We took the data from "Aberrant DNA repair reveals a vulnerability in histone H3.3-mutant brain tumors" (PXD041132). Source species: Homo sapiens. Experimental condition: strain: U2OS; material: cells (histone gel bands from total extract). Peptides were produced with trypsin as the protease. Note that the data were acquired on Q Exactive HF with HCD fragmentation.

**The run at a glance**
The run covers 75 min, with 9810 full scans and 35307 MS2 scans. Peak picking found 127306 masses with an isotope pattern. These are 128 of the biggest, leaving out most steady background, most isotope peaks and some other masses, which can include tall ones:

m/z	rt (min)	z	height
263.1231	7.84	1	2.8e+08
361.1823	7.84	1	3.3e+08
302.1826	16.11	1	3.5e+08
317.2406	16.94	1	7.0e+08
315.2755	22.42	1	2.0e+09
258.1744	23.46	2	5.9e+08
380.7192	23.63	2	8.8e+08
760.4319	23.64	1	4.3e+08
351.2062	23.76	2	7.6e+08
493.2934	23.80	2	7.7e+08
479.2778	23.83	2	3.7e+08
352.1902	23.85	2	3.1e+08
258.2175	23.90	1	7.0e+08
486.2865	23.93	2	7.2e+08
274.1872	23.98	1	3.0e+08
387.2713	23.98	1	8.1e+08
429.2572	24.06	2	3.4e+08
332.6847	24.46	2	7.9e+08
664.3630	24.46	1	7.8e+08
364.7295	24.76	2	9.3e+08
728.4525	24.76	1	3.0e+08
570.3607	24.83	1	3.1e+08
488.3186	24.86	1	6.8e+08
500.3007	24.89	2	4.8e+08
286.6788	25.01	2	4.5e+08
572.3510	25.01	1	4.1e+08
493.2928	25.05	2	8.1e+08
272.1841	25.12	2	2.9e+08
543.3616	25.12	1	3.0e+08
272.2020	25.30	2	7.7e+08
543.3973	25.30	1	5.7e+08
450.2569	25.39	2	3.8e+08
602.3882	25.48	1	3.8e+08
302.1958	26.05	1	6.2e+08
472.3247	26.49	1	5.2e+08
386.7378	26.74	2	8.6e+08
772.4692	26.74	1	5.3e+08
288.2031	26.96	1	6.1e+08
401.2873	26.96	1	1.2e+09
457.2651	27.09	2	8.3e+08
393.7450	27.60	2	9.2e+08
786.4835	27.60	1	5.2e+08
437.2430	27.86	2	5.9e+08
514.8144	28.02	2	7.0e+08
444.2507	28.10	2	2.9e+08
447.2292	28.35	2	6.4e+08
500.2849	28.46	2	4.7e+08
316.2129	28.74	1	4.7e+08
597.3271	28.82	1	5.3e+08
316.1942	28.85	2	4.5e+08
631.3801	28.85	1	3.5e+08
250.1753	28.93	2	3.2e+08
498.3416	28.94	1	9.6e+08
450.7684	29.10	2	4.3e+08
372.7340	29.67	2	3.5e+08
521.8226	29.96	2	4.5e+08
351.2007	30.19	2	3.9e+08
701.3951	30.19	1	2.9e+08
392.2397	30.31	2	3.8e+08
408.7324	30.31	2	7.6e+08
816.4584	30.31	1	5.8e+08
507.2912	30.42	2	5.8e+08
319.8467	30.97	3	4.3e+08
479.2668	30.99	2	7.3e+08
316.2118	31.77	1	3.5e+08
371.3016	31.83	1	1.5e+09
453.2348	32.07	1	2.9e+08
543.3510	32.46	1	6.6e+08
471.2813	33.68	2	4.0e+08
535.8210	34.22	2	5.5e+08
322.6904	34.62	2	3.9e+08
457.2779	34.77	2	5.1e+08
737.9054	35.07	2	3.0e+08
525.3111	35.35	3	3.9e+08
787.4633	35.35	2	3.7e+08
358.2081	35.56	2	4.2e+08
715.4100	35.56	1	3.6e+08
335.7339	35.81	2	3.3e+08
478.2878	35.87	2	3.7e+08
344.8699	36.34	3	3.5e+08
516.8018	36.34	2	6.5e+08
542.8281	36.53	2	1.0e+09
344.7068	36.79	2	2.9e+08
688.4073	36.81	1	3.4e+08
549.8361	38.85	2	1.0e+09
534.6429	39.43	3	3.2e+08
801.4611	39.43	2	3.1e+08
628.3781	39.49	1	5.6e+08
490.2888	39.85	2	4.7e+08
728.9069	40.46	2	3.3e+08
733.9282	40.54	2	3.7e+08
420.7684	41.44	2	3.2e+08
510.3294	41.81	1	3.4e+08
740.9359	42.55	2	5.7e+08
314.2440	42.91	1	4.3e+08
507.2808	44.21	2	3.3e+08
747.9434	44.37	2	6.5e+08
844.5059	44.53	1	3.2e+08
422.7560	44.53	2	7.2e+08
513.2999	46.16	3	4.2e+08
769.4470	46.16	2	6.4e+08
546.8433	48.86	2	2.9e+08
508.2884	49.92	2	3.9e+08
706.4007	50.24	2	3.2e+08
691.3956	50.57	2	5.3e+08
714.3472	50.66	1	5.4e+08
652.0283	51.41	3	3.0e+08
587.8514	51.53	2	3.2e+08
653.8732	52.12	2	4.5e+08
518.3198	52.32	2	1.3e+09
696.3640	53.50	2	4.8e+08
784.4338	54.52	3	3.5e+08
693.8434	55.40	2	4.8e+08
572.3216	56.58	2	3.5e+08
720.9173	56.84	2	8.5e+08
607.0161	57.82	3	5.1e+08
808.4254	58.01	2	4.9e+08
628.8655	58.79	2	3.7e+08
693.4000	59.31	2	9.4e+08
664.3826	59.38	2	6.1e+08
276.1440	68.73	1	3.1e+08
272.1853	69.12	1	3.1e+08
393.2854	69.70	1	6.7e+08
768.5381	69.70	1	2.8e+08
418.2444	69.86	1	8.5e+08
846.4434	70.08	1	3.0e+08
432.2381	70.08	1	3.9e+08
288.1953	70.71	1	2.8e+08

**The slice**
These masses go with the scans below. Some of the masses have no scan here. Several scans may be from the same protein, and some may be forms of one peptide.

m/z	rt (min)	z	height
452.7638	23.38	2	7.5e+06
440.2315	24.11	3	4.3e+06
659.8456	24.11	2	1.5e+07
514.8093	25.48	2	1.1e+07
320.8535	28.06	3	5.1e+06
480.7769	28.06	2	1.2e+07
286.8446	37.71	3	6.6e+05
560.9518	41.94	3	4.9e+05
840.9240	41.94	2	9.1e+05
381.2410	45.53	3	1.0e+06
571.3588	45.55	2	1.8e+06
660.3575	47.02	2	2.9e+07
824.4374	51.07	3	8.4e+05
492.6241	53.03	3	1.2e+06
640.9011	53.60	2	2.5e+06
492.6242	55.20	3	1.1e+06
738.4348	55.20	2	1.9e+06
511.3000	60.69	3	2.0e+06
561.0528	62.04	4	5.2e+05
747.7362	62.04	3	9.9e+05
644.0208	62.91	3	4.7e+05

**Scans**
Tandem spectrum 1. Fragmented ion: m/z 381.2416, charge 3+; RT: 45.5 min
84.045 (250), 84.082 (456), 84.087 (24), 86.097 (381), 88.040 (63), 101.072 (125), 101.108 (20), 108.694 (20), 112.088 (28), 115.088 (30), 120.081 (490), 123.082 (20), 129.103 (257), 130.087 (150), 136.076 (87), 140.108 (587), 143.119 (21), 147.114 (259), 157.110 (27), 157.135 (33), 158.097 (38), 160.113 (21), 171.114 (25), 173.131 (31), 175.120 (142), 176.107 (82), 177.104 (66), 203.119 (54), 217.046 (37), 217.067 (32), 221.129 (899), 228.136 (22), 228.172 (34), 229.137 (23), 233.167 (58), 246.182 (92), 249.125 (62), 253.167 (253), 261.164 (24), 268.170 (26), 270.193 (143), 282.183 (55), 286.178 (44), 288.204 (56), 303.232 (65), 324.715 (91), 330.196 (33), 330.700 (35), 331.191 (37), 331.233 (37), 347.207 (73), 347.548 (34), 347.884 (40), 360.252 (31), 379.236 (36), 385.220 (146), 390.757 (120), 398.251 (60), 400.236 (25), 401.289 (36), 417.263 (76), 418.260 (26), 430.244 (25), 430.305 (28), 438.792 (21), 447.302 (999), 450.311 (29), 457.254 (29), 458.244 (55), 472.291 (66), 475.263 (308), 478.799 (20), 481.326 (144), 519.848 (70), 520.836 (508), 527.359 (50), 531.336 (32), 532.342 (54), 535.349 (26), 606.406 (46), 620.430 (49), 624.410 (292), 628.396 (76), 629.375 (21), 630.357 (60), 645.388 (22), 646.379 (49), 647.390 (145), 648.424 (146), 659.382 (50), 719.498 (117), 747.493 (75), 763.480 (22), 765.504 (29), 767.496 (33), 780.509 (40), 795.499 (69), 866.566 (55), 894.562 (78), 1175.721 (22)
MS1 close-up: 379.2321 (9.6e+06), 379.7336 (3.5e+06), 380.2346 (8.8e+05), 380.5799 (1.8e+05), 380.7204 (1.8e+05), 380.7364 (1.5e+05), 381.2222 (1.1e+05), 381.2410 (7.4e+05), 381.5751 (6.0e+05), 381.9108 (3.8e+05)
Peptide candidates:
1. TFLRPPK[Propionyl]VK - probable, 90%
Protein: DnaJ homolog subfamily C member 8 (DNAJC8, O75937)
Assigned peaks:
447.302,y7++
221.129,a2
520.836,y8++
120.081,F immonium
84.082,K-NH3 immonium
86.097,L/I immonium
624.410,y5
147.114,y1
129.103,y1-H2O
130.087,y1-NH3
270.193,int LR
390.757,y6++
246.182,y2
417.263,int FLR
249.125,b2
282.183,int PK[Propionyl]
527.359,y4
780.509,y6
379.236,int PPK[Propionyl]
228.172,y2-H2O
112.088,R-NH3 immonium
430.305,y3
763.480,y6-NH3
438.792,y7-NH3++
101.108,K immonium

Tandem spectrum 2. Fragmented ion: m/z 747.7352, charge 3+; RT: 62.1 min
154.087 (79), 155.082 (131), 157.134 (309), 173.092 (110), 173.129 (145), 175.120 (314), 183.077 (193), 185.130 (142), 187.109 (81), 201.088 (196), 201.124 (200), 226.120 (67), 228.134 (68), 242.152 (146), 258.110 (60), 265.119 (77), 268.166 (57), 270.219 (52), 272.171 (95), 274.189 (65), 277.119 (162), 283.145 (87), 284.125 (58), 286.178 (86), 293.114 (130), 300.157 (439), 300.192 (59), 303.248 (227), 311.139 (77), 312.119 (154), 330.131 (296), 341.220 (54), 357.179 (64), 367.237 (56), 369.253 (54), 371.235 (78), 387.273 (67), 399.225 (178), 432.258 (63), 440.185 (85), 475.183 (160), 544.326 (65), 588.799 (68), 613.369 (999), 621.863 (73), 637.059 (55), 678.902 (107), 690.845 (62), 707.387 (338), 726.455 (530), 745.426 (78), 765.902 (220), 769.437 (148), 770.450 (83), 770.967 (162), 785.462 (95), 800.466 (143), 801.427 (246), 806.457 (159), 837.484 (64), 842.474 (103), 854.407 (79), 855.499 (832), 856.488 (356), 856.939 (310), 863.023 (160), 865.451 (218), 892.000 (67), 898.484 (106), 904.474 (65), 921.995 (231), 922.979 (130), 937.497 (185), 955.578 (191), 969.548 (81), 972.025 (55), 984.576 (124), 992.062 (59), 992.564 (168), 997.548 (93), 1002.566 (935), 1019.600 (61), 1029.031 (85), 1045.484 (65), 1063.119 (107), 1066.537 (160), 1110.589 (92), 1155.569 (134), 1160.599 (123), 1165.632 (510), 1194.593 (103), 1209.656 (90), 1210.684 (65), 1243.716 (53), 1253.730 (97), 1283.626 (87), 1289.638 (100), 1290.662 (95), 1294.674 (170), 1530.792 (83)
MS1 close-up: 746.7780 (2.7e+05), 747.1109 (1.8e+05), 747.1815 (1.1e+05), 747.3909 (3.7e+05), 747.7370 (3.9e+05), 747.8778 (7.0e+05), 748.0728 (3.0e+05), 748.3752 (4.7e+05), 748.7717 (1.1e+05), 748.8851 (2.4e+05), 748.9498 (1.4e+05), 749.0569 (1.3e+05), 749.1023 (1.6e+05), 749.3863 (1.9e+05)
Peptide candidates:
1. ALDVIQAGK[Propionyl]EYVEHTVKER - probable, 85%
2. something else - unlikely, 15%
Protein: DnaJ homolog subfamily C member 8 (DNAJC8, O75937)
Assigned peaks:
300.157,b3
175.120,y1
856.939,y14-NH3++
157.134,a2
801.427,y13++
921.995,y15++
765.902,y12++
865.451,y14++
399.225,b4
769.437,y6
185.130,b2
898.484,y7
997.548,y8
1029.031,y17++
1530.792,y12
432.258,y3
341.220,int VIQ

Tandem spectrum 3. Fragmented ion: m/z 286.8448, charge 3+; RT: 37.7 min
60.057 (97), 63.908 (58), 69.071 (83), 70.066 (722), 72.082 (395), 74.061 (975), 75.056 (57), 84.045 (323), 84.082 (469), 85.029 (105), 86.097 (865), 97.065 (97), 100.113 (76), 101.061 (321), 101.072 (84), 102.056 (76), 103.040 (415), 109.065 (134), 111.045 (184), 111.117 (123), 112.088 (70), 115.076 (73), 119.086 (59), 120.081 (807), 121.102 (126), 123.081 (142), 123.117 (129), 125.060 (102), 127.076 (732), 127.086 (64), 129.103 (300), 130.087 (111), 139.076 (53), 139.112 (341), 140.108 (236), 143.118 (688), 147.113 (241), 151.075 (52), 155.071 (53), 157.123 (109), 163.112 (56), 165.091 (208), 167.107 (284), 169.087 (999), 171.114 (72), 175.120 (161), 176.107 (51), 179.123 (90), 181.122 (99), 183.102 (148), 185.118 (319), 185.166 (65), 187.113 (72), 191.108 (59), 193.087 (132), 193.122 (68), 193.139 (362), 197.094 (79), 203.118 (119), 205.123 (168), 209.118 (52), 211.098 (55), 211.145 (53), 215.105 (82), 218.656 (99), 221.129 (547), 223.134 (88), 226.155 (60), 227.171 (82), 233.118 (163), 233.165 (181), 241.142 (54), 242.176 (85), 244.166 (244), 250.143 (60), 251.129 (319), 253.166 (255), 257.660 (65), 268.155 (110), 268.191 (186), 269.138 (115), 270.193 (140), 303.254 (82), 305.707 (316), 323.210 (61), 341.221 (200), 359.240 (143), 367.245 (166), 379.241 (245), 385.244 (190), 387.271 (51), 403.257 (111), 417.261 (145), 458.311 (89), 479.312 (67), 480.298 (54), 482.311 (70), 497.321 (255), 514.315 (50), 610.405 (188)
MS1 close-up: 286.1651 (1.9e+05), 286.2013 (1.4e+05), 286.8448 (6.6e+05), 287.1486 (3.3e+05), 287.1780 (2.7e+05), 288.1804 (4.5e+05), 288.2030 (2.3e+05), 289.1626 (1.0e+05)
Compared with scan 1, the neutral mass is about 283.19 Da lighter. Recurring here: that scan's y1. Shifted by that mass, divided by the ion's charge: scan 1's y4 to 244.166 (y2 here), y5 to 341.221 (y3 here), y6 to 497.321 (y4 here), y7++ to 305.707 (y5++ here), y8++ to 379.241 (y6++ here).
Peptide candidates:
1. TFLRPPK - confident, 99%
Protein: DnaJ homolog subfamily C member 8 (DNAJC8, O75937)
Assigned peaks:
74.061,y1++
86.097,L/I immonium
120.081,F immonium
70.066,P immonium
221.129,a2
84.082,K-NH3 immonium
305.707,y5++
129.103,y1-H2O
497.321,y4
379.241,y6++
244.166,y2
147.113,y1
341.221,y3
610.405,y5
367.245,int LRP
417.261,int FLR
130.087,y1-NH3
171.114,y3++
112.088,R-NH3 immonium
479.312,y4-H2O
323.210,y3-H2O
226.155,y2-H2O
480.298,y4-NH3
514.315,int FLRP

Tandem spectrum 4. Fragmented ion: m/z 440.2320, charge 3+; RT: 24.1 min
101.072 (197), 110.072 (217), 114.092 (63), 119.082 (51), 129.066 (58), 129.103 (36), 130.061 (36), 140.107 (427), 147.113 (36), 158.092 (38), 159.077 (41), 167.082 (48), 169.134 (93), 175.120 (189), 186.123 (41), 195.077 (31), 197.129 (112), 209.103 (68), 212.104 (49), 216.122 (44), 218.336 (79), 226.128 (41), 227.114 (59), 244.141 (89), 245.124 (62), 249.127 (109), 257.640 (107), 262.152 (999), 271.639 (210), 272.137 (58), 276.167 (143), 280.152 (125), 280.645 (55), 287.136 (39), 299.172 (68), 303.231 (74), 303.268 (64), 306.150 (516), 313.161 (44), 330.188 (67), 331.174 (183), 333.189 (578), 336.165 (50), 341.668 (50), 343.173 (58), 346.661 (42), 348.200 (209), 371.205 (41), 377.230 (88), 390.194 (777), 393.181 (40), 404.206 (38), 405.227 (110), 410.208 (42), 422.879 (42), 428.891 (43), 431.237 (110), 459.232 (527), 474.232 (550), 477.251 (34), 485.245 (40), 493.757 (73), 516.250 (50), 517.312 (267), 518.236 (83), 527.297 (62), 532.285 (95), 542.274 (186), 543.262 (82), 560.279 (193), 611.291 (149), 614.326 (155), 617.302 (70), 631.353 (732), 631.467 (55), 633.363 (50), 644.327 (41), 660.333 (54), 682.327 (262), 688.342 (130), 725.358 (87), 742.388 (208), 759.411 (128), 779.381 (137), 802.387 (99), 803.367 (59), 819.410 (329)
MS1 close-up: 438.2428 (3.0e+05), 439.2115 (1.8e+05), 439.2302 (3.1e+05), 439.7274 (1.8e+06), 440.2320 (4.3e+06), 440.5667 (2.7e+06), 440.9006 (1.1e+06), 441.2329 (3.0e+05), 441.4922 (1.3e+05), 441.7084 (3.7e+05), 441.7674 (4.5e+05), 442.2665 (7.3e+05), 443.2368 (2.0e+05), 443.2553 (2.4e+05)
Peptide candidates:
1. RSSQTQNK[Propionyl]ASR - probable, 90%
Protein: Protein SET (SET, Q01105) (or a close relative)
Assigned peaks:
262.152,y2
631.353,y5
333.189,y3
459.232,b4
517.312,y4
271.639,b5-H2O++
742.388,y6-NH3
101.072,Q immonium
560.279,b5
175.120,y1
542.274,b5-H2O
331.174,b3
614.326,y5-NH3
688.342,b6
759.411,y6
431.237,a4
802.387,b7
532.285,a5
244.141,b2
543.262,b5-NH3
493.757,b8++
299.172,int NK[Propionyl]
245.124,y2-NH3
227.114,b2-NH3
280.645,b5++
336.165,b6-NH3++
313.161,b3-H2O
371.205,y6-H2O++
159.077,int AS
226.128,b2-H2O
485.245,b8-NH3++
393.181,b7-NH3++
158.092,y1-NH3

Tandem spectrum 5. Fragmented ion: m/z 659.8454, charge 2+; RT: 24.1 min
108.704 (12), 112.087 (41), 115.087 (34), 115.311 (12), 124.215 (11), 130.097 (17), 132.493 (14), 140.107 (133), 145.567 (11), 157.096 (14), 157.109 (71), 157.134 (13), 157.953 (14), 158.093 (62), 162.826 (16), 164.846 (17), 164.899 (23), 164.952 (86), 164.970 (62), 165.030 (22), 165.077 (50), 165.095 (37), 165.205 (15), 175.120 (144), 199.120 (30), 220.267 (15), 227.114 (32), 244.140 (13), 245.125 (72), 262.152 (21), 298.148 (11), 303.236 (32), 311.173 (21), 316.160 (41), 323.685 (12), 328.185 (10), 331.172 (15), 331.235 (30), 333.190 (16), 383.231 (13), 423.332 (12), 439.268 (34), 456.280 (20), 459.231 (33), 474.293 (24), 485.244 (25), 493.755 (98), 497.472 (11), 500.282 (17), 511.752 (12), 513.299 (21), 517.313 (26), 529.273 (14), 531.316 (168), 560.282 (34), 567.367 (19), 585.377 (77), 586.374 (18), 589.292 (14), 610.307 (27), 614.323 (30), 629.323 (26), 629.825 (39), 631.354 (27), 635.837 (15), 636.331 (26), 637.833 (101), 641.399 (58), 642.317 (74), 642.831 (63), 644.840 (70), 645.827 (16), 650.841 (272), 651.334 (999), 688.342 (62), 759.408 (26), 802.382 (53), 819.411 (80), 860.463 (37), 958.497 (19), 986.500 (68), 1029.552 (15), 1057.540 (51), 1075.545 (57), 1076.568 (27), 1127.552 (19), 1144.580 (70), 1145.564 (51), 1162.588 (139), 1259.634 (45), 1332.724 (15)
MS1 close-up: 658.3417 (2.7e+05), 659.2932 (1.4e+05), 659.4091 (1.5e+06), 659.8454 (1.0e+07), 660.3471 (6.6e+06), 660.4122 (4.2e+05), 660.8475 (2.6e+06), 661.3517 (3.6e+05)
Same neutral mass as scan 4, in a different charge state and at about the same time. Shared peaks include scan 4's b7, b8++, y1, y2, y3, y4, y5 and y6.
Peptide candidates:
1. RSSQTQNK[Propionyl]ASR - probable, 90%
Protein: Protein SET (SET, Q01105) (or a close relative)
Assigned peaks:
651.334,p-NH3++
650.841,p-H2O++
175.120,y1
1162.588,y10
493.755,b8++
245.125,y2-NH3
157.109,y1-H2O
1144.580,b10
986.500,b8
158.093,y1-NH3
688.342,b6
1075.545,y9
802.382,b7
1145.564,y10-NH3
1057.540,b9
112.087,R-NH3 immonium
316.160,y3-NH3
860.463,y7
560.282,b5
459.231,b4
227.114,b2-NH3
614.323,y5-NH3
631.354,y5
517.313,y4
759.408,y6
485.244,b8-NH3++
262.152,y2
1127.552,b10-NH3
500.282,y4-NH3
333.190,y3
331.172,b3
1029.552,a9
529.273,b9++
244.140,b2

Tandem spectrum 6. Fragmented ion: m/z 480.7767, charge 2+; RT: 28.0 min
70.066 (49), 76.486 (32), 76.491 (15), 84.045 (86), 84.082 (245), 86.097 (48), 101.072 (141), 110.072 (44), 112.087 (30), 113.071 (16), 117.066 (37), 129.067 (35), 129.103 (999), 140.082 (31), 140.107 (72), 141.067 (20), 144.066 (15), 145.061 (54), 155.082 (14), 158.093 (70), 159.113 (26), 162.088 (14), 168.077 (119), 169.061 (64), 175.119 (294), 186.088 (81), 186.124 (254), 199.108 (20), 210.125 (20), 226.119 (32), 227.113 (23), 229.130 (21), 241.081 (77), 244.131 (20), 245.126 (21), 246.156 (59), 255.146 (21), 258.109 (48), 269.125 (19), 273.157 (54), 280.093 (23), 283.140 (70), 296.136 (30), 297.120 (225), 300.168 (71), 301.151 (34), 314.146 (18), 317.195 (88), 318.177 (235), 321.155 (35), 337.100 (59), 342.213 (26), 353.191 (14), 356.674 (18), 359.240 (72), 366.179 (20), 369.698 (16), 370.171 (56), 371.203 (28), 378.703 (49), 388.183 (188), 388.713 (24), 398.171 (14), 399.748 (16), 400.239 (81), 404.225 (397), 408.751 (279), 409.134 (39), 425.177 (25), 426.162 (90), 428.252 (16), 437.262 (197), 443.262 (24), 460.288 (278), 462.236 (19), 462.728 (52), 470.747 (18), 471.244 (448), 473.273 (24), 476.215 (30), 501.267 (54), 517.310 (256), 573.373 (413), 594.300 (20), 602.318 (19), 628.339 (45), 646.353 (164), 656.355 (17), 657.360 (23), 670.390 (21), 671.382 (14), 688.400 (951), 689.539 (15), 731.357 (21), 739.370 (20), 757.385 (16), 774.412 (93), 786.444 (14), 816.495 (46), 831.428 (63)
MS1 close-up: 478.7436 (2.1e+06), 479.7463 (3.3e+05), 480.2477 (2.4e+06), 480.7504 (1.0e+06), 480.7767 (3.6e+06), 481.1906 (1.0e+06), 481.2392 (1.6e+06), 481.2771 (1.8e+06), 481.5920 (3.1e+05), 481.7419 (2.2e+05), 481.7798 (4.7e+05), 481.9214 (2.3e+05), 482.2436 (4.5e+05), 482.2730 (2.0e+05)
Peptide candidates:
1. SGKDLTK[Propionyl]R - probable, 90%
Protein: Protein SET (SET, Q01105)
Assigned peaks:
688.400,y5
573.373,y4
175.119,y1
408.751,y6++
460.288,y3
84.082,K-NH3 immonium
437.262,y7++
388.183,b4
400.239,y6-NH3++
359.240,y2
158.093,y1-NH3
370.171,b4-H2O
501.267,b5
273.157,b3
145.061,b2
86.097,L/I immonium
816.495,y6
117.066,a2
301.151,int GKD
112.087,R-NH3 immonium
342.213,y2-NH3
473.273,a5
443.262,y3-NH3
255.146,b3-H2O
670.390,y5-H2O
602.318,b6
399.748,y6-H2O++
428.252,y7-H2O++
786.444,b7

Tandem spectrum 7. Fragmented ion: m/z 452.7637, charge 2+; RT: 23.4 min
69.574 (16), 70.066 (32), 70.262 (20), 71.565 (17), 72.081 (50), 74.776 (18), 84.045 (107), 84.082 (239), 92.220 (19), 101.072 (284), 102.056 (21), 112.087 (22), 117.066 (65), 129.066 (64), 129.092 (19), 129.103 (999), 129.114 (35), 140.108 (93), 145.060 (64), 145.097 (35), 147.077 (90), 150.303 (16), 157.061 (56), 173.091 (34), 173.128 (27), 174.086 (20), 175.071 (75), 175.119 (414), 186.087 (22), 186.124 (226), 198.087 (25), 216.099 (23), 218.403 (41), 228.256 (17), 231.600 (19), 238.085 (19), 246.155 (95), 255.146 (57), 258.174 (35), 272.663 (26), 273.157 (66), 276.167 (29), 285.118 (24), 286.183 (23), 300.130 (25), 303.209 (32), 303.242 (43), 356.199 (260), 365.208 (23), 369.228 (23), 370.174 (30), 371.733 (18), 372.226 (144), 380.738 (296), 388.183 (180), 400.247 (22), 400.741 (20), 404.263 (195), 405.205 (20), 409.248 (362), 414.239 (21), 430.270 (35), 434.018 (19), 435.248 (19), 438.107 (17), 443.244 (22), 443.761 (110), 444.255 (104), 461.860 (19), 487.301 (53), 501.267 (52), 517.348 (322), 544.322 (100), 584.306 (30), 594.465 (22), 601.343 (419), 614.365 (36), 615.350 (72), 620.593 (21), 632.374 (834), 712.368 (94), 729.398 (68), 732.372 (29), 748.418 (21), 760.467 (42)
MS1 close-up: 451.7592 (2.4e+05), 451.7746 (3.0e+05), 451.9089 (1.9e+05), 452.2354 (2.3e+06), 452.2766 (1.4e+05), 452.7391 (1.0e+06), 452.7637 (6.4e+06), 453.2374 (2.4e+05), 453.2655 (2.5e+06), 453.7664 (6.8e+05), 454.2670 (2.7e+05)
Relative to scan 6, this peptide measures about 56.03 Da lighter. The peaks in common include scan 6's b2, b3, b4, b5 and y1. Shifted by that mass, divided by the ion's charge: that scan's y3 to 404.263, y4 to 517.348, y5 to 632.374, y6 to 760.467, y6++ to 380.738.
Peptide candidates:
1. SGKDLTKR - confident, 99%
Protein: Protein SET (SET, Q01105)
Assigned peaks:
632.374,y5
175.119,y1
409.248,y7++
517.348,y4
380.738,y6++
84.082,K-NH3 immonium
186.124,int GK
404.263,y3
388.183,b4
372.226,y6-NH3++
443.761,p-H2O++
444.255,p-NH3++
615.350,y5-NH3
273.157,b3
117.066,a2
145.060,b2
255.146,b3-H2O
501.267,b5
760.467,y6
614.365,y5-H2O
129.114,R immonium
370.174,b4-H2O
584.306,b6-H2O
286.183,y2-NH3
400.247,y7-H2O++
112.087,R-NH3 immonium
400.741,y7-NH3++
371.733,y6-H2O++

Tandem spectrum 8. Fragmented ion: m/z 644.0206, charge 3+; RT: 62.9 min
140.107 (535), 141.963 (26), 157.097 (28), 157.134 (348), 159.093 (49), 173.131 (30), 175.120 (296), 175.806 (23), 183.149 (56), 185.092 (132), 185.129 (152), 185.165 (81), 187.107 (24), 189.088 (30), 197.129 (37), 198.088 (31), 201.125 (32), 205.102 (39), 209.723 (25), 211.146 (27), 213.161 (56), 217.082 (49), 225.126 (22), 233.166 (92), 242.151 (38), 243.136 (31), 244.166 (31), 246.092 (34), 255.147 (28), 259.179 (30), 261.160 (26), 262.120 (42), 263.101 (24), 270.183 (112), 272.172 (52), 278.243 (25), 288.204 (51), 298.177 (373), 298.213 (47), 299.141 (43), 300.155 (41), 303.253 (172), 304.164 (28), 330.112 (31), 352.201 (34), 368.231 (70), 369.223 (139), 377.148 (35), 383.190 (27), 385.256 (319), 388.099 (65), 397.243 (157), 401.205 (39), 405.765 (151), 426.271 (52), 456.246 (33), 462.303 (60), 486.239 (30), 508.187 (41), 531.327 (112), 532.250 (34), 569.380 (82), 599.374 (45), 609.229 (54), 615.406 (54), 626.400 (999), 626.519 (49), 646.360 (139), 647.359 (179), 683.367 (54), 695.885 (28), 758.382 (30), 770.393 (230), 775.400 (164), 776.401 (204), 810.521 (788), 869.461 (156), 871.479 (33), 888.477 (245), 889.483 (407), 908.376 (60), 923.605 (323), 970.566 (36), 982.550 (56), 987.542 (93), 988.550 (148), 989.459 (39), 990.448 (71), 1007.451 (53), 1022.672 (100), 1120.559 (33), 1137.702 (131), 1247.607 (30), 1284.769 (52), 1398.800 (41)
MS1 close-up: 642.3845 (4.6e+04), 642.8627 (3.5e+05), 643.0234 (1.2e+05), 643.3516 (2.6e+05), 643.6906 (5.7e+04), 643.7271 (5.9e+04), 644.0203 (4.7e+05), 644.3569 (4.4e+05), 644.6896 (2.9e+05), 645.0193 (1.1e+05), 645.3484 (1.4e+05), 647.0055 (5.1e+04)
Peptide candidates:
1. ALDTMNFDVIK[Propionyl]GK[Propionyl]PIR - probable, 90%
Protein: Polyadenylate-binding protein 4 (PABPC4, Q13310)
Assigned peaks:
626.400,y5
810.521,y6
157.134,a2
923.605,y7
385.256,y3
175.120,y1
869.461,b15-H2O++
185.129,b2
405.765,y6++
1137.702,y9
1022.672,y8
569.380,y4
185.165,int VI-CO
368.231,y3-NH3
908.376,b8
462.303,y7++
183.149,int PI-CO
213.161,int VI
1007.451,b9
426.271,int K[Propionyl]GK[Propionyl]
1284.769,y10
288.204,y2
217.082,int DT
298.213,int IK[Propionyl]
262.120,int NF
508.187,int MNFD
300.155,b3
1398.800,y11
401.205,b4
242.151,int K[Propionyl]G
377.148,int NFD
246.092,int MN
532.250,b5
189.088,int DT-CO
211.146,int PI
383.190,b4-H2O
263.101,int FD

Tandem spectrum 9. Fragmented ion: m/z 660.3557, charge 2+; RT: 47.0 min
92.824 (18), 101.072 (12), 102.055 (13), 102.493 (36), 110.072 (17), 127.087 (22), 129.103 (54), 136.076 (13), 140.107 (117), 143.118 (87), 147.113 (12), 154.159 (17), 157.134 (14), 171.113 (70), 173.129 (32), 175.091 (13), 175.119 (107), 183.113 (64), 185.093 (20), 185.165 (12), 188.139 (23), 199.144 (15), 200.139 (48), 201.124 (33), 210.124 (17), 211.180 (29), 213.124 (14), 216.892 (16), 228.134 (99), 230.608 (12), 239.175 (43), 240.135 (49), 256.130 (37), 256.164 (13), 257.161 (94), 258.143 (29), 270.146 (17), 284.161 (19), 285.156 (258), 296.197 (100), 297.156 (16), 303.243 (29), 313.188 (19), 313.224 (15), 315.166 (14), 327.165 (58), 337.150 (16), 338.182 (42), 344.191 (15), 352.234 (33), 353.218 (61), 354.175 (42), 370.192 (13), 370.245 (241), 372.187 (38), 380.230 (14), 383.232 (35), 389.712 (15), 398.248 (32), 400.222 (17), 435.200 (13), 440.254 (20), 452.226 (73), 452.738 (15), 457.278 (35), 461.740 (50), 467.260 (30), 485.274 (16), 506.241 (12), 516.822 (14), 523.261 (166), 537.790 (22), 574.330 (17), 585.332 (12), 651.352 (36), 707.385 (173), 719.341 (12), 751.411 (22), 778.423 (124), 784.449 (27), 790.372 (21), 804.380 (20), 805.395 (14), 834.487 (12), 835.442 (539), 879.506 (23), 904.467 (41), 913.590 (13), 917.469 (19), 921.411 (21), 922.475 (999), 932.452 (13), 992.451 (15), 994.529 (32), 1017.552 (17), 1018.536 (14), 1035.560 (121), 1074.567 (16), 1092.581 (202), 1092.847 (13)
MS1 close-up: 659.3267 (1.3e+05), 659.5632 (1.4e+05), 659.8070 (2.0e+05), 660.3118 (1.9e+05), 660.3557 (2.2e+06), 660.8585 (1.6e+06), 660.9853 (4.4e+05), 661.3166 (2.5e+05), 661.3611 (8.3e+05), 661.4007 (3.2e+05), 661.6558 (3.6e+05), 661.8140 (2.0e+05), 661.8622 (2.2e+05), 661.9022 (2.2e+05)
Peptide candidates:
1. GGLGLSGAK[Propionyl]ANYR - probable, 90%
Protein: Cytochrome b-c1 complex subunit 2, mitochondrial (UQCRC2, P22695)
Assigned peaks:
922.475,y8
835.442,y7
285.156,b4
1092.581,y10
707.385,y5
523.261,y4
778.423,y6
1035.560,y9
175.119,y1
228.134,b3
257.161,a4
143.118,int GL-CO
452.226,y3
171.113,int GL
183.113,int LS-H2O
461.740,y8++
240.135,int GLS-H2O
200.139,a3
338.182,y2
904.467,y8-H2O
651.352,p-H2O++
457.278,a6
201.124,int LS
173.129,int LS-CO
467.260,b6-H2O
258.143,int GLS
537.790,y10-H2O++
313.188,int GAK[Propionyl]
210.124,b3-H2O
1017.552,y9-H2O
400.222,int SGAK[Propionyl]
485.274,b6
1074.567,y10-H2O
452.738,y8-H2O++
389.712,y6++
380.230,b5-H2O
315.166,int GLSG
1018.536,y9-NH3
435.200,y3-NH3
136.076,Y immonium
256.164,int AK[Propionyl]
506.241,y4-NH3

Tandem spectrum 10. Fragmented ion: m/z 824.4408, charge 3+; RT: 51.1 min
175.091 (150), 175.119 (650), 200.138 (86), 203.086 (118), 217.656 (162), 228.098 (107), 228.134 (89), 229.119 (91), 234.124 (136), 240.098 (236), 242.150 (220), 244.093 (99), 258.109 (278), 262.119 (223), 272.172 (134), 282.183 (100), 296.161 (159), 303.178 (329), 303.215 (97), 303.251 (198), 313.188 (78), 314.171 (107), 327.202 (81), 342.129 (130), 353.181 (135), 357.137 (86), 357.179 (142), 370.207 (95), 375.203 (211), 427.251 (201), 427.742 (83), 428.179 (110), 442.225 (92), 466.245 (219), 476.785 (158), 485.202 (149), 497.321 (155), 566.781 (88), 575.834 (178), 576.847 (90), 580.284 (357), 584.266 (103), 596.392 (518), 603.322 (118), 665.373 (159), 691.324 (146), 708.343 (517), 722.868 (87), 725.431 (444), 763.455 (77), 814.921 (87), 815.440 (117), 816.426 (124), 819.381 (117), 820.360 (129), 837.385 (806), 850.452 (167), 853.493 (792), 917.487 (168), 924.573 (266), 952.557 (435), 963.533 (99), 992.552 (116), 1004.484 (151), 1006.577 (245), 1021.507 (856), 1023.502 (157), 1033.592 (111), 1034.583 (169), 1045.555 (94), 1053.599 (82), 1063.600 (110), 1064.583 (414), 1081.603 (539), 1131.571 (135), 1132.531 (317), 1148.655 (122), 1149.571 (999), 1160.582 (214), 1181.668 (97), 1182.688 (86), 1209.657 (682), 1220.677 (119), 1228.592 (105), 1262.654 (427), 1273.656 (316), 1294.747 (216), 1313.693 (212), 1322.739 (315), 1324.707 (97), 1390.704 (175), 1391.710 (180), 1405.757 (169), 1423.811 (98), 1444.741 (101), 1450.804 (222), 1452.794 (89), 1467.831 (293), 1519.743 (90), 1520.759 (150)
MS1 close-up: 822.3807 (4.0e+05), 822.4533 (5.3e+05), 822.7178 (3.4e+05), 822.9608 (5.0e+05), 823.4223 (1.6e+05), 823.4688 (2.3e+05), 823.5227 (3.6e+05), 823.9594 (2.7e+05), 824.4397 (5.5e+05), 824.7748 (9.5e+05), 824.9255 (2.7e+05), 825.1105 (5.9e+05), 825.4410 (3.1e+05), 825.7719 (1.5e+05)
Peptide candidates:
1. VRQLVEQVEQIQK[Propionyl]EQNYQR - probable, 90%
Protein: Transmembrane emp24 domain-containing protein 9 (TMED9, Q9BVK6)
Assigned peaks:
1149.571,y8
1021.507,y7
837.385,y6
853.493,b7
1209.657,b10
175.119,y1
1081.603,b9
596.392,b5
708.343,y5
725.431,b6
952.557,b8
1262.654,y9
1064.583,b9-NH3
580.284,y4
303.178,y2
1132.531,y8-NH3
1322.739,b11
258.109,int EQ
240.098,int EQ-H2O
1450.804,b12
242.150,int QL
466.245,y3
1294.747,a11
427.251,b7++
1391.710,y10 13C
1390.704,y10
296.161,int K[Propionyl]E-H2O
476.785,b8++
497.321,b4
1004.484,y7-NH3
1520.759,y11 13C
691.324,y5-NH3
357.179,int VEQ
1131.571,y8-H2O
820.360,y6-NH3
819.381,y6-H2O
1063.600,b9-H2O
314.171,int K[Propionyl]E
1181.668,a10
370.207,int QIQ
229.119,int VE
1519.743,y11
228.134,int QV
566.781,y8-NH3++
200.138,int QV-CO
313.188,int QK[Propionyl]

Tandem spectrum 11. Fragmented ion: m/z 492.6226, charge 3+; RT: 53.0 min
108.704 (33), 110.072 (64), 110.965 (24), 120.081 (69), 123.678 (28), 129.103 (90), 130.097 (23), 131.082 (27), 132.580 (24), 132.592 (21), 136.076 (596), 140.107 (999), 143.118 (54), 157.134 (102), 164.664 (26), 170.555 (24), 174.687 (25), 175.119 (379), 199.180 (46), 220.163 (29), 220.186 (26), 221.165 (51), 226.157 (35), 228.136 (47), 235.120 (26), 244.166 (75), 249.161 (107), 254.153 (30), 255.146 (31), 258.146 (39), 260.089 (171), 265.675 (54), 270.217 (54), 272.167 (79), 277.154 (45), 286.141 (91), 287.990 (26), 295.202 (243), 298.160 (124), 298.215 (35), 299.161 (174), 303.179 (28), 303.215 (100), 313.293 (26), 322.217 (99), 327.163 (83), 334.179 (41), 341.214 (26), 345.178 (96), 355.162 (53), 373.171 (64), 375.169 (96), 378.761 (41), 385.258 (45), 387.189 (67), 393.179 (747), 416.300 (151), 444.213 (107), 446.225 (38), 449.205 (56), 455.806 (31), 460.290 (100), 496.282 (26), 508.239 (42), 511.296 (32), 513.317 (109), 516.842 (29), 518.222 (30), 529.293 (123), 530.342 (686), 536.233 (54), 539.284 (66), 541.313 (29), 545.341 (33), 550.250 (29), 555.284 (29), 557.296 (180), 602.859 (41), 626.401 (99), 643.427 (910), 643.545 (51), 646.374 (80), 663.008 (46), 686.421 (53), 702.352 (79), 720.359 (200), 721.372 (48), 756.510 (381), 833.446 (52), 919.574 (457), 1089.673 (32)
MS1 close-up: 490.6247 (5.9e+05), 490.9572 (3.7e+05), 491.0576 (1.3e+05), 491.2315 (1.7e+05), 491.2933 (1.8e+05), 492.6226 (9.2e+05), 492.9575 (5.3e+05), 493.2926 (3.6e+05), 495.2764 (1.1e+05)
Peptide candidates:
1. K[Propionyl]SDGIYIINLKR - possible, 50%
2. [Propionyl]-KSDGIYIINLKR - possible, 40%
Protein: Small ribosomal subunit protein uS2 (RPSA, P08865) (or a close relative)
Assigned peaks (top candidate):
643.427,y5
530.342,y4
136.076,Y immonium
919.574,y7
756.510,y6
175.119,y1
720.359,b6
557.296,b5
260.089,int SDG
416.300,y3
513.317,y4-NH3
249.161,int IY-CO
444.213,b4
157.134,a1
460.290,y7++
303.215,y2
626.401,y5-NH3
322.217,y5++
286.141,int DGI
646.374,y11++
702.352,b6-H2O
244.166,a2
387.189,b3
539.284,b5-H2O
373.171,int SDGI
449.205,int DGIY
265.675,y4++
833.446,b7
228.136,int IN
277.154,int IY
378.761,y6++
602.859,y10++
334.179,int GIY
545.341,y9++
1089.673,y9
254.153,b2-H2O

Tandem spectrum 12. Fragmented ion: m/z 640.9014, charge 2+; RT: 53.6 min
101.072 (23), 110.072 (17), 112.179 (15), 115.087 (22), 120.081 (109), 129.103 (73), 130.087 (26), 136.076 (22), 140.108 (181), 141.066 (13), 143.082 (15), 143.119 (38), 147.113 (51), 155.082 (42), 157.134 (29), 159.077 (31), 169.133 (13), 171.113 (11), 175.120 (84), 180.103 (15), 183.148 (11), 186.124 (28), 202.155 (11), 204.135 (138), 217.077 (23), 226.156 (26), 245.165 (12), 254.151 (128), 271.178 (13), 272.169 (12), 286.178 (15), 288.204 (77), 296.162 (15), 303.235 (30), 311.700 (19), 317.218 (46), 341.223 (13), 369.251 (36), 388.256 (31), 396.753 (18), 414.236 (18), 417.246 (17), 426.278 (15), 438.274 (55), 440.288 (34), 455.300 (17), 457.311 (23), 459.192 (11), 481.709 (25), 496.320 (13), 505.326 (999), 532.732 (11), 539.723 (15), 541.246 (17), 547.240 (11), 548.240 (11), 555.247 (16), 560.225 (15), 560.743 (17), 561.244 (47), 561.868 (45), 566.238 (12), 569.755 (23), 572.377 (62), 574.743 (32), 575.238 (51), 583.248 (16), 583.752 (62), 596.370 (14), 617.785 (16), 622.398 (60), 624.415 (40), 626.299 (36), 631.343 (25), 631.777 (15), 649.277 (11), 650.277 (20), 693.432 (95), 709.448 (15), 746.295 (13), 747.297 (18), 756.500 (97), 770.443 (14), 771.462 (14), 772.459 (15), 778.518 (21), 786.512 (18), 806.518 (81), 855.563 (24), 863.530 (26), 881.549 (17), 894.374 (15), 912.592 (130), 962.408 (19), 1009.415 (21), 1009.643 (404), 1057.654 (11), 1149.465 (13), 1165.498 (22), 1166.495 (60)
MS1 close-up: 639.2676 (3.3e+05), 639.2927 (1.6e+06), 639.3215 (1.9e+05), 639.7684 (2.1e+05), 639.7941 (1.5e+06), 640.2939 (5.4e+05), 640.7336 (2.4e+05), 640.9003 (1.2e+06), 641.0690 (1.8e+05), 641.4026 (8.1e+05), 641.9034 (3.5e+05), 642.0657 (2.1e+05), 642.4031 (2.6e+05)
Peptide candidates:
1. ASLPGVK[Propionyl]K[Propionyl]ALGK - probable, 90%
Protein: Elongation factor 1-beta (EEF1B2, P24534)
Assigned peaks:
505.326,y9++
1009.643,y9
204.135,y2
912.592,y8
254.151,b3-H2O
756.500,y6
693.432,int PGVK[Propionyl]K[Propionyl]A
129.103,y1-H2O
572.377,y5
622.398,int PGVK[Propionyl]K[Propionyl]
438.274,b8-H2O++
147.113,y1
317.218,y3
561.868,y10++
155.082,int PG
143.119,int LG-CO
369.251,int K[Propionyl]K[Propionyl]
440.288,int K[Propionyl]K[Propionyl]A
159.077,b2
388.256,y4
186.124,y2-H2O
130.087,y1-NH3
855.563,y7
141.066,b2-H2O
171.113,int LG

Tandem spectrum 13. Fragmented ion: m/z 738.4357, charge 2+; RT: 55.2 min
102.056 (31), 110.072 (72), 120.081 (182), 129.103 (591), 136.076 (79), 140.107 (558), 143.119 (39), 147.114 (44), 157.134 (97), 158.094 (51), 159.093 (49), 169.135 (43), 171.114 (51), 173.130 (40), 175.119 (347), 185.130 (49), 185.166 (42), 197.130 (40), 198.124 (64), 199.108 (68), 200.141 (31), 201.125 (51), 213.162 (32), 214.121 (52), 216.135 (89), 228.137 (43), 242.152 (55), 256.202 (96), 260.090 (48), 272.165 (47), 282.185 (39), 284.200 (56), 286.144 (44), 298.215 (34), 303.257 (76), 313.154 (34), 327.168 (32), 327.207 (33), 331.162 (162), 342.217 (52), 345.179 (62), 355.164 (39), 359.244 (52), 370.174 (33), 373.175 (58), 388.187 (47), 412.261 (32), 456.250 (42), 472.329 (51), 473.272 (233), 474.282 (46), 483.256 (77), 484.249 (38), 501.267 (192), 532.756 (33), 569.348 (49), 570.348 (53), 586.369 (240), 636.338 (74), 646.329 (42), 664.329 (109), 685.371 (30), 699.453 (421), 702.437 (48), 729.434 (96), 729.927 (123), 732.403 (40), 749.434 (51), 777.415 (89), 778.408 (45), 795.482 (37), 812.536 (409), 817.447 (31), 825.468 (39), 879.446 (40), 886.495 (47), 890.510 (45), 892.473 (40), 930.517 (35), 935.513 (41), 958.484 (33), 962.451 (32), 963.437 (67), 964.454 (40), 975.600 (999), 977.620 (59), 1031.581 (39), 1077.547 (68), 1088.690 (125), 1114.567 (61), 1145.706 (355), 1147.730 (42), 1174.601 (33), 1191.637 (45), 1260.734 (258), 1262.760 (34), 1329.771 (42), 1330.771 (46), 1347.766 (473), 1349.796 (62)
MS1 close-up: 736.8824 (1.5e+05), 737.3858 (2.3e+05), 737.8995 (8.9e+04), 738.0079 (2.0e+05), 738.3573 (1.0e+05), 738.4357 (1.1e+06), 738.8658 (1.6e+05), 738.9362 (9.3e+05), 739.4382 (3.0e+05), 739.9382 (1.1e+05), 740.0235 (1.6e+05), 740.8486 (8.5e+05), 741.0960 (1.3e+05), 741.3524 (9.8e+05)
Peptide candidates:
1. KSDGIYIINLK[Propionyl]R - probable, 90%
Protein: Small ribosomal subunit protein uS2 (RPSA, P08865) (or a close relative)
Assigned peaks:
975.600,y7
1347.766,y11
699.453,y5
812.536,y6
1145.706,y9
175.119,y1
1260.734,y10
586.369,y4
473.272,a5
501.267,b5
331.162,b3
1088.690,y8
729.927,p-NH3++
664.329,b6
729.434,p-H2O++
216.135,b2
777.415,b7
136.076,Y immonium
483.256,b5-H2O
636.338,a6
199.108,b2-NH3
198.124,b2-H2O
373.175,int SDGI
359.244,y2
342.217,y2-NH3
158.094,y1-NH3
171.114,int GI
472.329,y3
260.090,int SDG
388.187,b4
228.137,int IN
143.119,int GI-CO
313.154,b3-H2O
298.215,int LK[Propionyl]
370.174,b4-H2O
200.141,int IN-CO

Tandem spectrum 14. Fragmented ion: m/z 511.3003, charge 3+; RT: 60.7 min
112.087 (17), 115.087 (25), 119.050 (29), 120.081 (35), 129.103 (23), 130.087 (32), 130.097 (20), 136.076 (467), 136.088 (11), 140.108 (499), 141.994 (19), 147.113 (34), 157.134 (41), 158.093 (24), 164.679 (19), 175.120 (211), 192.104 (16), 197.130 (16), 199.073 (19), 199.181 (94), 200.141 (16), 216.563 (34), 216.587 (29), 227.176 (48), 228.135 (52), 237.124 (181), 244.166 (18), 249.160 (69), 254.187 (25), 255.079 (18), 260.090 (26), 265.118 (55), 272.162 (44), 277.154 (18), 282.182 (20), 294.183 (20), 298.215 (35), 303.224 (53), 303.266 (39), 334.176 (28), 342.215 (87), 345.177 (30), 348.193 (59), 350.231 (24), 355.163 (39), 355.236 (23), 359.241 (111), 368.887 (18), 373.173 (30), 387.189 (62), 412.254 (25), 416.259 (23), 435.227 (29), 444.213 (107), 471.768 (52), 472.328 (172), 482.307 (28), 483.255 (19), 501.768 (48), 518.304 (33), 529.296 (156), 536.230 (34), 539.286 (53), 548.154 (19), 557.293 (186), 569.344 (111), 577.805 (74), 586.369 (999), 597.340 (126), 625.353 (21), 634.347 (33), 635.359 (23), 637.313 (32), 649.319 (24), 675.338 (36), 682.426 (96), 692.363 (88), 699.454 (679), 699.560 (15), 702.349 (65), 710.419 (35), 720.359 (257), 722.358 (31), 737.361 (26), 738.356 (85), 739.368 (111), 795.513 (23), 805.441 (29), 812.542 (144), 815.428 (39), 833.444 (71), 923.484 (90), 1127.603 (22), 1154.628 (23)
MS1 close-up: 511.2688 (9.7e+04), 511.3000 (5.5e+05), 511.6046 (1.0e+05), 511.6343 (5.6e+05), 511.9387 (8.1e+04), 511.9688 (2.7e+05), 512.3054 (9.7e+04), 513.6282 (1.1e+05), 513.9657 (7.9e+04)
Against scan 13, this peptide measures about 56.02 Da heavier. The peaks in common include that scan's y1, y2, y3, y4, y5 and y6. Shifted by that mass: scan 13's b2 to 272.162, b3 to 387.189, b4 to 444.213, b5 to 557.293, b6 to 720.359.
Peptide candidates:
1. K[Propionyl]SDGIYIINLK[Propionyl]R - likely, 80%
2. [Propionyl]-KSDGIYIINLK[Propionyl]R - unlikely, 5%
Protein: Small ribosomal subunit protein uS2 (RPSA, P08865) (or a close relative)
Assigned peaks (top candidate):
586.369,y4
699.454,y5
136.076,Y immonium
720.359,b6
175.120,y1
557.293,b5
472.328,y3
529.296,a5
812.542,y6
569.344,y4-NH3
359.241,y2
444.213,b4
682.426,y5-NH3
199.181,int II-CO
692.363,a6
342.215,y2-NH3
833.444,b7
249.160,int IY-CO
702.349,b6-H2O
387.189,b3
539.286,b5-H2O
228.135,int IN
227.176,int II
272.162,b2
157.134,a1
815.428,b7-H2O
298.215,int LK[Propionyl]
373.173,int SDGI
334.176,int GIY
260.090,int SDG
412.254,int NLK[Propionyl]
158.093,y1-NH3
350.231,y5++
795.513,y6-NH3
277.154,int IY
244.166,a2
112.087,R-NH3 immonium
200.141,int IN-CO

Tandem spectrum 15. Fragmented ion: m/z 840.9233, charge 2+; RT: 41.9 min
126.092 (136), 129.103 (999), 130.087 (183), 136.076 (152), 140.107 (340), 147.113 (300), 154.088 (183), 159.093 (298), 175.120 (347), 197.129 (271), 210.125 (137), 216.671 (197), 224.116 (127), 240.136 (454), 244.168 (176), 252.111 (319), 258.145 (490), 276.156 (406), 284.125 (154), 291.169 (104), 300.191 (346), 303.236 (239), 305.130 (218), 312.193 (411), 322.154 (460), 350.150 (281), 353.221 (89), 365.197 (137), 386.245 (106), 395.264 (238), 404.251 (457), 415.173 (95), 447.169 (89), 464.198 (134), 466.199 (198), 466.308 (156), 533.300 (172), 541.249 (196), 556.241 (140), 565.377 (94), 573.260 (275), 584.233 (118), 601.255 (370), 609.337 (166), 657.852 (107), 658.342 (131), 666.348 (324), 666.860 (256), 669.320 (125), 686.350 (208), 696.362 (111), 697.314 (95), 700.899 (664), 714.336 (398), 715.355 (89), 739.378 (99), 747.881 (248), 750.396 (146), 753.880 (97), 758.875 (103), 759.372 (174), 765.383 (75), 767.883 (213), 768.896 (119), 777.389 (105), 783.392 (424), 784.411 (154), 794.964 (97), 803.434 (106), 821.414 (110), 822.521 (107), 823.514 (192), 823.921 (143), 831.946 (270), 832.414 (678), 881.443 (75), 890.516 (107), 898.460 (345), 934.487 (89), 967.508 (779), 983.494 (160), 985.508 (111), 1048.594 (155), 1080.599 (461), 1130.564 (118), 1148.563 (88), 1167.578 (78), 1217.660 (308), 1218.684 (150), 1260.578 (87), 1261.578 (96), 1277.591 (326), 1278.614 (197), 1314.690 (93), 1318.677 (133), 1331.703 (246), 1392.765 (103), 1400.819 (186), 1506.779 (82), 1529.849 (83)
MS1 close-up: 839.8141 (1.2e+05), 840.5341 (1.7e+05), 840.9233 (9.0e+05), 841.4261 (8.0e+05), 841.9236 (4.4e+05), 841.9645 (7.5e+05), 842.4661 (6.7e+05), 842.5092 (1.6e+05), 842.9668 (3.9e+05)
Peptide candidates:
1. WYNHIK[Propionyl]SYEKEK - probable, 90%
Protein: Elongation factor 1-beta (EEF1B2, P24534)
Assigned peaks:
129.103,y1-H2O
967.508,y7
832.414,p-NH3++
258.145,y2-H2O
1080.599,y8
322.154,a2
404.251,y3
783.392,y6
276.156,y2
714.336,b5
601.255,b4
898.460,b6
1277.591,b9
666.348,y10++
252.111,int NH
1217.660,y9
147.113,y1
159.093,W immonium
350.150,b2
573.260,a4
747.881,y11++
1331.703,y10
767.883,b11++
130.087,y1-NH3
759.372,b11-H2O++ 13C
533.300,y4
609.337,y9++
136.076,Y immonium
365.197,int NHI
464.198,b3
224.116,int NH-CO
584.233,b4-NH3
1130.564,b8-H2O
985.508,b7
696.362,y5
386.245,y3-H2O
758.875,b11-H2O++
739.378,y11-NH3++
1261.578,b9-NH3 13C
697.314,b5-NH3
415.173,int YNH
1314.690,y10-NH3
447.169,b3-NH3
1148.563,b8
1260.578,b9-NH3
881.443,b6-NH3
765.383,y6-H2O

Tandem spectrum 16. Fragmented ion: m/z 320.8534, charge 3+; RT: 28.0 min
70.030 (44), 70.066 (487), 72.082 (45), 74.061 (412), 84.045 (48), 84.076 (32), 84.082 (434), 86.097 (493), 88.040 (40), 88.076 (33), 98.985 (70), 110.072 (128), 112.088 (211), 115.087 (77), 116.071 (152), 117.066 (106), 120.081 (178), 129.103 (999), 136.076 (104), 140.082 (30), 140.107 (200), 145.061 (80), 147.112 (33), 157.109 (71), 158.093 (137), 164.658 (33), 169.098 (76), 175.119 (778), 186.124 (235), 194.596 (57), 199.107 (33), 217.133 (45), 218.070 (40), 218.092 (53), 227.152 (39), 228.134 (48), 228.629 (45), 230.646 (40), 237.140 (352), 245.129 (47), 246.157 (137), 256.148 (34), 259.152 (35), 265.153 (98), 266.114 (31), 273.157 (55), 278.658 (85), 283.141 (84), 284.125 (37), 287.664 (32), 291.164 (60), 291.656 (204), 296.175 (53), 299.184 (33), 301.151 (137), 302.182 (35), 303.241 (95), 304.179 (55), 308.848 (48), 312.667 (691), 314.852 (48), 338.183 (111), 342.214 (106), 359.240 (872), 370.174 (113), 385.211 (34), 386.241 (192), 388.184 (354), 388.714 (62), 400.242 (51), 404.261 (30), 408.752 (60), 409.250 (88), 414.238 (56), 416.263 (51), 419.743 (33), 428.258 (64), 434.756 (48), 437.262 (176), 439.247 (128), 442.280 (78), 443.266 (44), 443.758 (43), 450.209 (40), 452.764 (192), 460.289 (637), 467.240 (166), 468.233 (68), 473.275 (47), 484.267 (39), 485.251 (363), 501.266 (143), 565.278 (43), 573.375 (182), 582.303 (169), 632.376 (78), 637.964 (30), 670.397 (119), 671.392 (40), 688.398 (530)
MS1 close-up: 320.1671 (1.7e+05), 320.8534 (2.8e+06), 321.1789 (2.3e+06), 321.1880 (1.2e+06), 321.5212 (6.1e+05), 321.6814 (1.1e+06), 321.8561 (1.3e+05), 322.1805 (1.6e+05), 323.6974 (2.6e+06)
Same neutral mass as scan 6, at another charge and at about the same time. The peaks in common include that scan's b5, y1, y2, y3, y4, y5, y6++ and y7++.
Peptide candidates:
1. SGKDLTK[Propionyl]R - probable, 90%
Protein: Protein SET (SET, Q01105)
Assigned peaks:
359.240,y2
175.119,y1
460.289,y3
688.398,y5
86.097,L/I immonium
84.082,K-NH3 immonium
74.061,T immonium
388.184,b4
112.088,R-NH3 immonium
573.375,y4
437.262,y7++
501.266,b5
158.093,y1-NH3
301.151,int GKD
670.397,y5-H2O
370.174,b4-H2O
342.214,y2-NH3
117.066,a2
145.061,b2
442.280,y3-H2O
157.109,y1-H2O
428.258,y7-H2O++
408.752,y6++
194.596,b4++
414.238,int GKDL
273.157,b3
400.242,y6-NH3++
314.852,p-H2O+++
473.275,a5
443.266,y3-NH3
88.040,D immonium
230.646,y3++
385.211,b7-NH3++

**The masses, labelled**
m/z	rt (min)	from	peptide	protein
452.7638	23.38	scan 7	SGKDLTKR	SET
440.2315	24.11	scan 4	RSSQTQNK[Propionyl]ASR	SET (or a close relative)
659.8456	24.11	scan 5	RSSQTQNK[Propionyl]ASR	SET (or a close relative)
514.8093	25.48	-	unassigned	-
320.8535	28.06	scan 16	SGKDLTK[Propionyl]R	SET
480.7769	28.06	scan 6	SGKDLTK[Propionyl]R	SET
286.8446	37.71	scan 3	TFLRPPK	DNAJC8
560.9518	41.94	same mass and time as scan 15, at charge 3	WYNHIK[Propionyl]SYEKEK	EEF1B2
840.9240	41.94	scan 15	WYNHIK[Propionyl]SYEKEK	EEF1B2
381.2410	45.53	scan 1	TFLRPPK[Propionyl]VK	DNAJC8
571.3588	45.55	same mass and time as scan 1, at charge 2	TFLRPPK[Propionyl]VK	DNAJC8
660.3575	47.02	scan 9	GGLGLSGAK[Propionyl]ANYR	UQCRC2
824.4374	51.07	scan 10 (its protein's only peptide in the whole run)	VRQLVEQVEQIQK[Propionyl]EQNYQR	TMED9 (rests on one peptide)
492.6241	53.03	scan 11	K[Propionyl]SDGIYIINLKR (site uncertain)	RPSA (or a close relative)
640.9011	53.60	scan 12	ASLPGVK[Propionyl]K[Propionyl]ALGK	EEF1B2
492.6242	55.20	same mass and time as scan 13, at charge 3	KSDGIYIINLK[Propionyl]R	RPSA (or a close relative)
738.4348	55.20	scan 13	KSDGIYIINLK[Propionyl]R	RPSA (or a close relative)
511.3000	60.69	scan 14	K[Propionyl]SDGIYIINLK[Propionyl]R (site uncertain)	RPSA (or a close relative)
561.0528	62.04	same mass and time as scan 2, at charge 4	ALDVIQAGK[Propionyl]EYVEHTVKER	DNAJC8
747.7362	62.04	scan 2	ALDVIQAGK[Propionyl]EYVEHTVKER	DNAJC8
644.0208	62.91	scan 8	ALDTMNFDVIK[Propionyl]GK[Propionyl]PIR	PABPC4

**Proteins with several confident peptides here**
- Scans 1, 2 and 3: 3 peptides of DnaJ homolog subfamily C member 8 (DNAJC8, O75937). These scans cover residues 119-137 and 240-248 of its 253 residues.
- Scans 4, 5, 6, 7 and 16: 2 peptides of Protein SET (SET, Q01105). These scans cover residues 175-192 of its 290 residues. 1 of the peptides could also come from a close relative.
- Scans 12 and 15: 2 peptides of Elongation factor 1-beta (EEF1B2, P24534). These scans cover residues 55-78 of its 225 residues.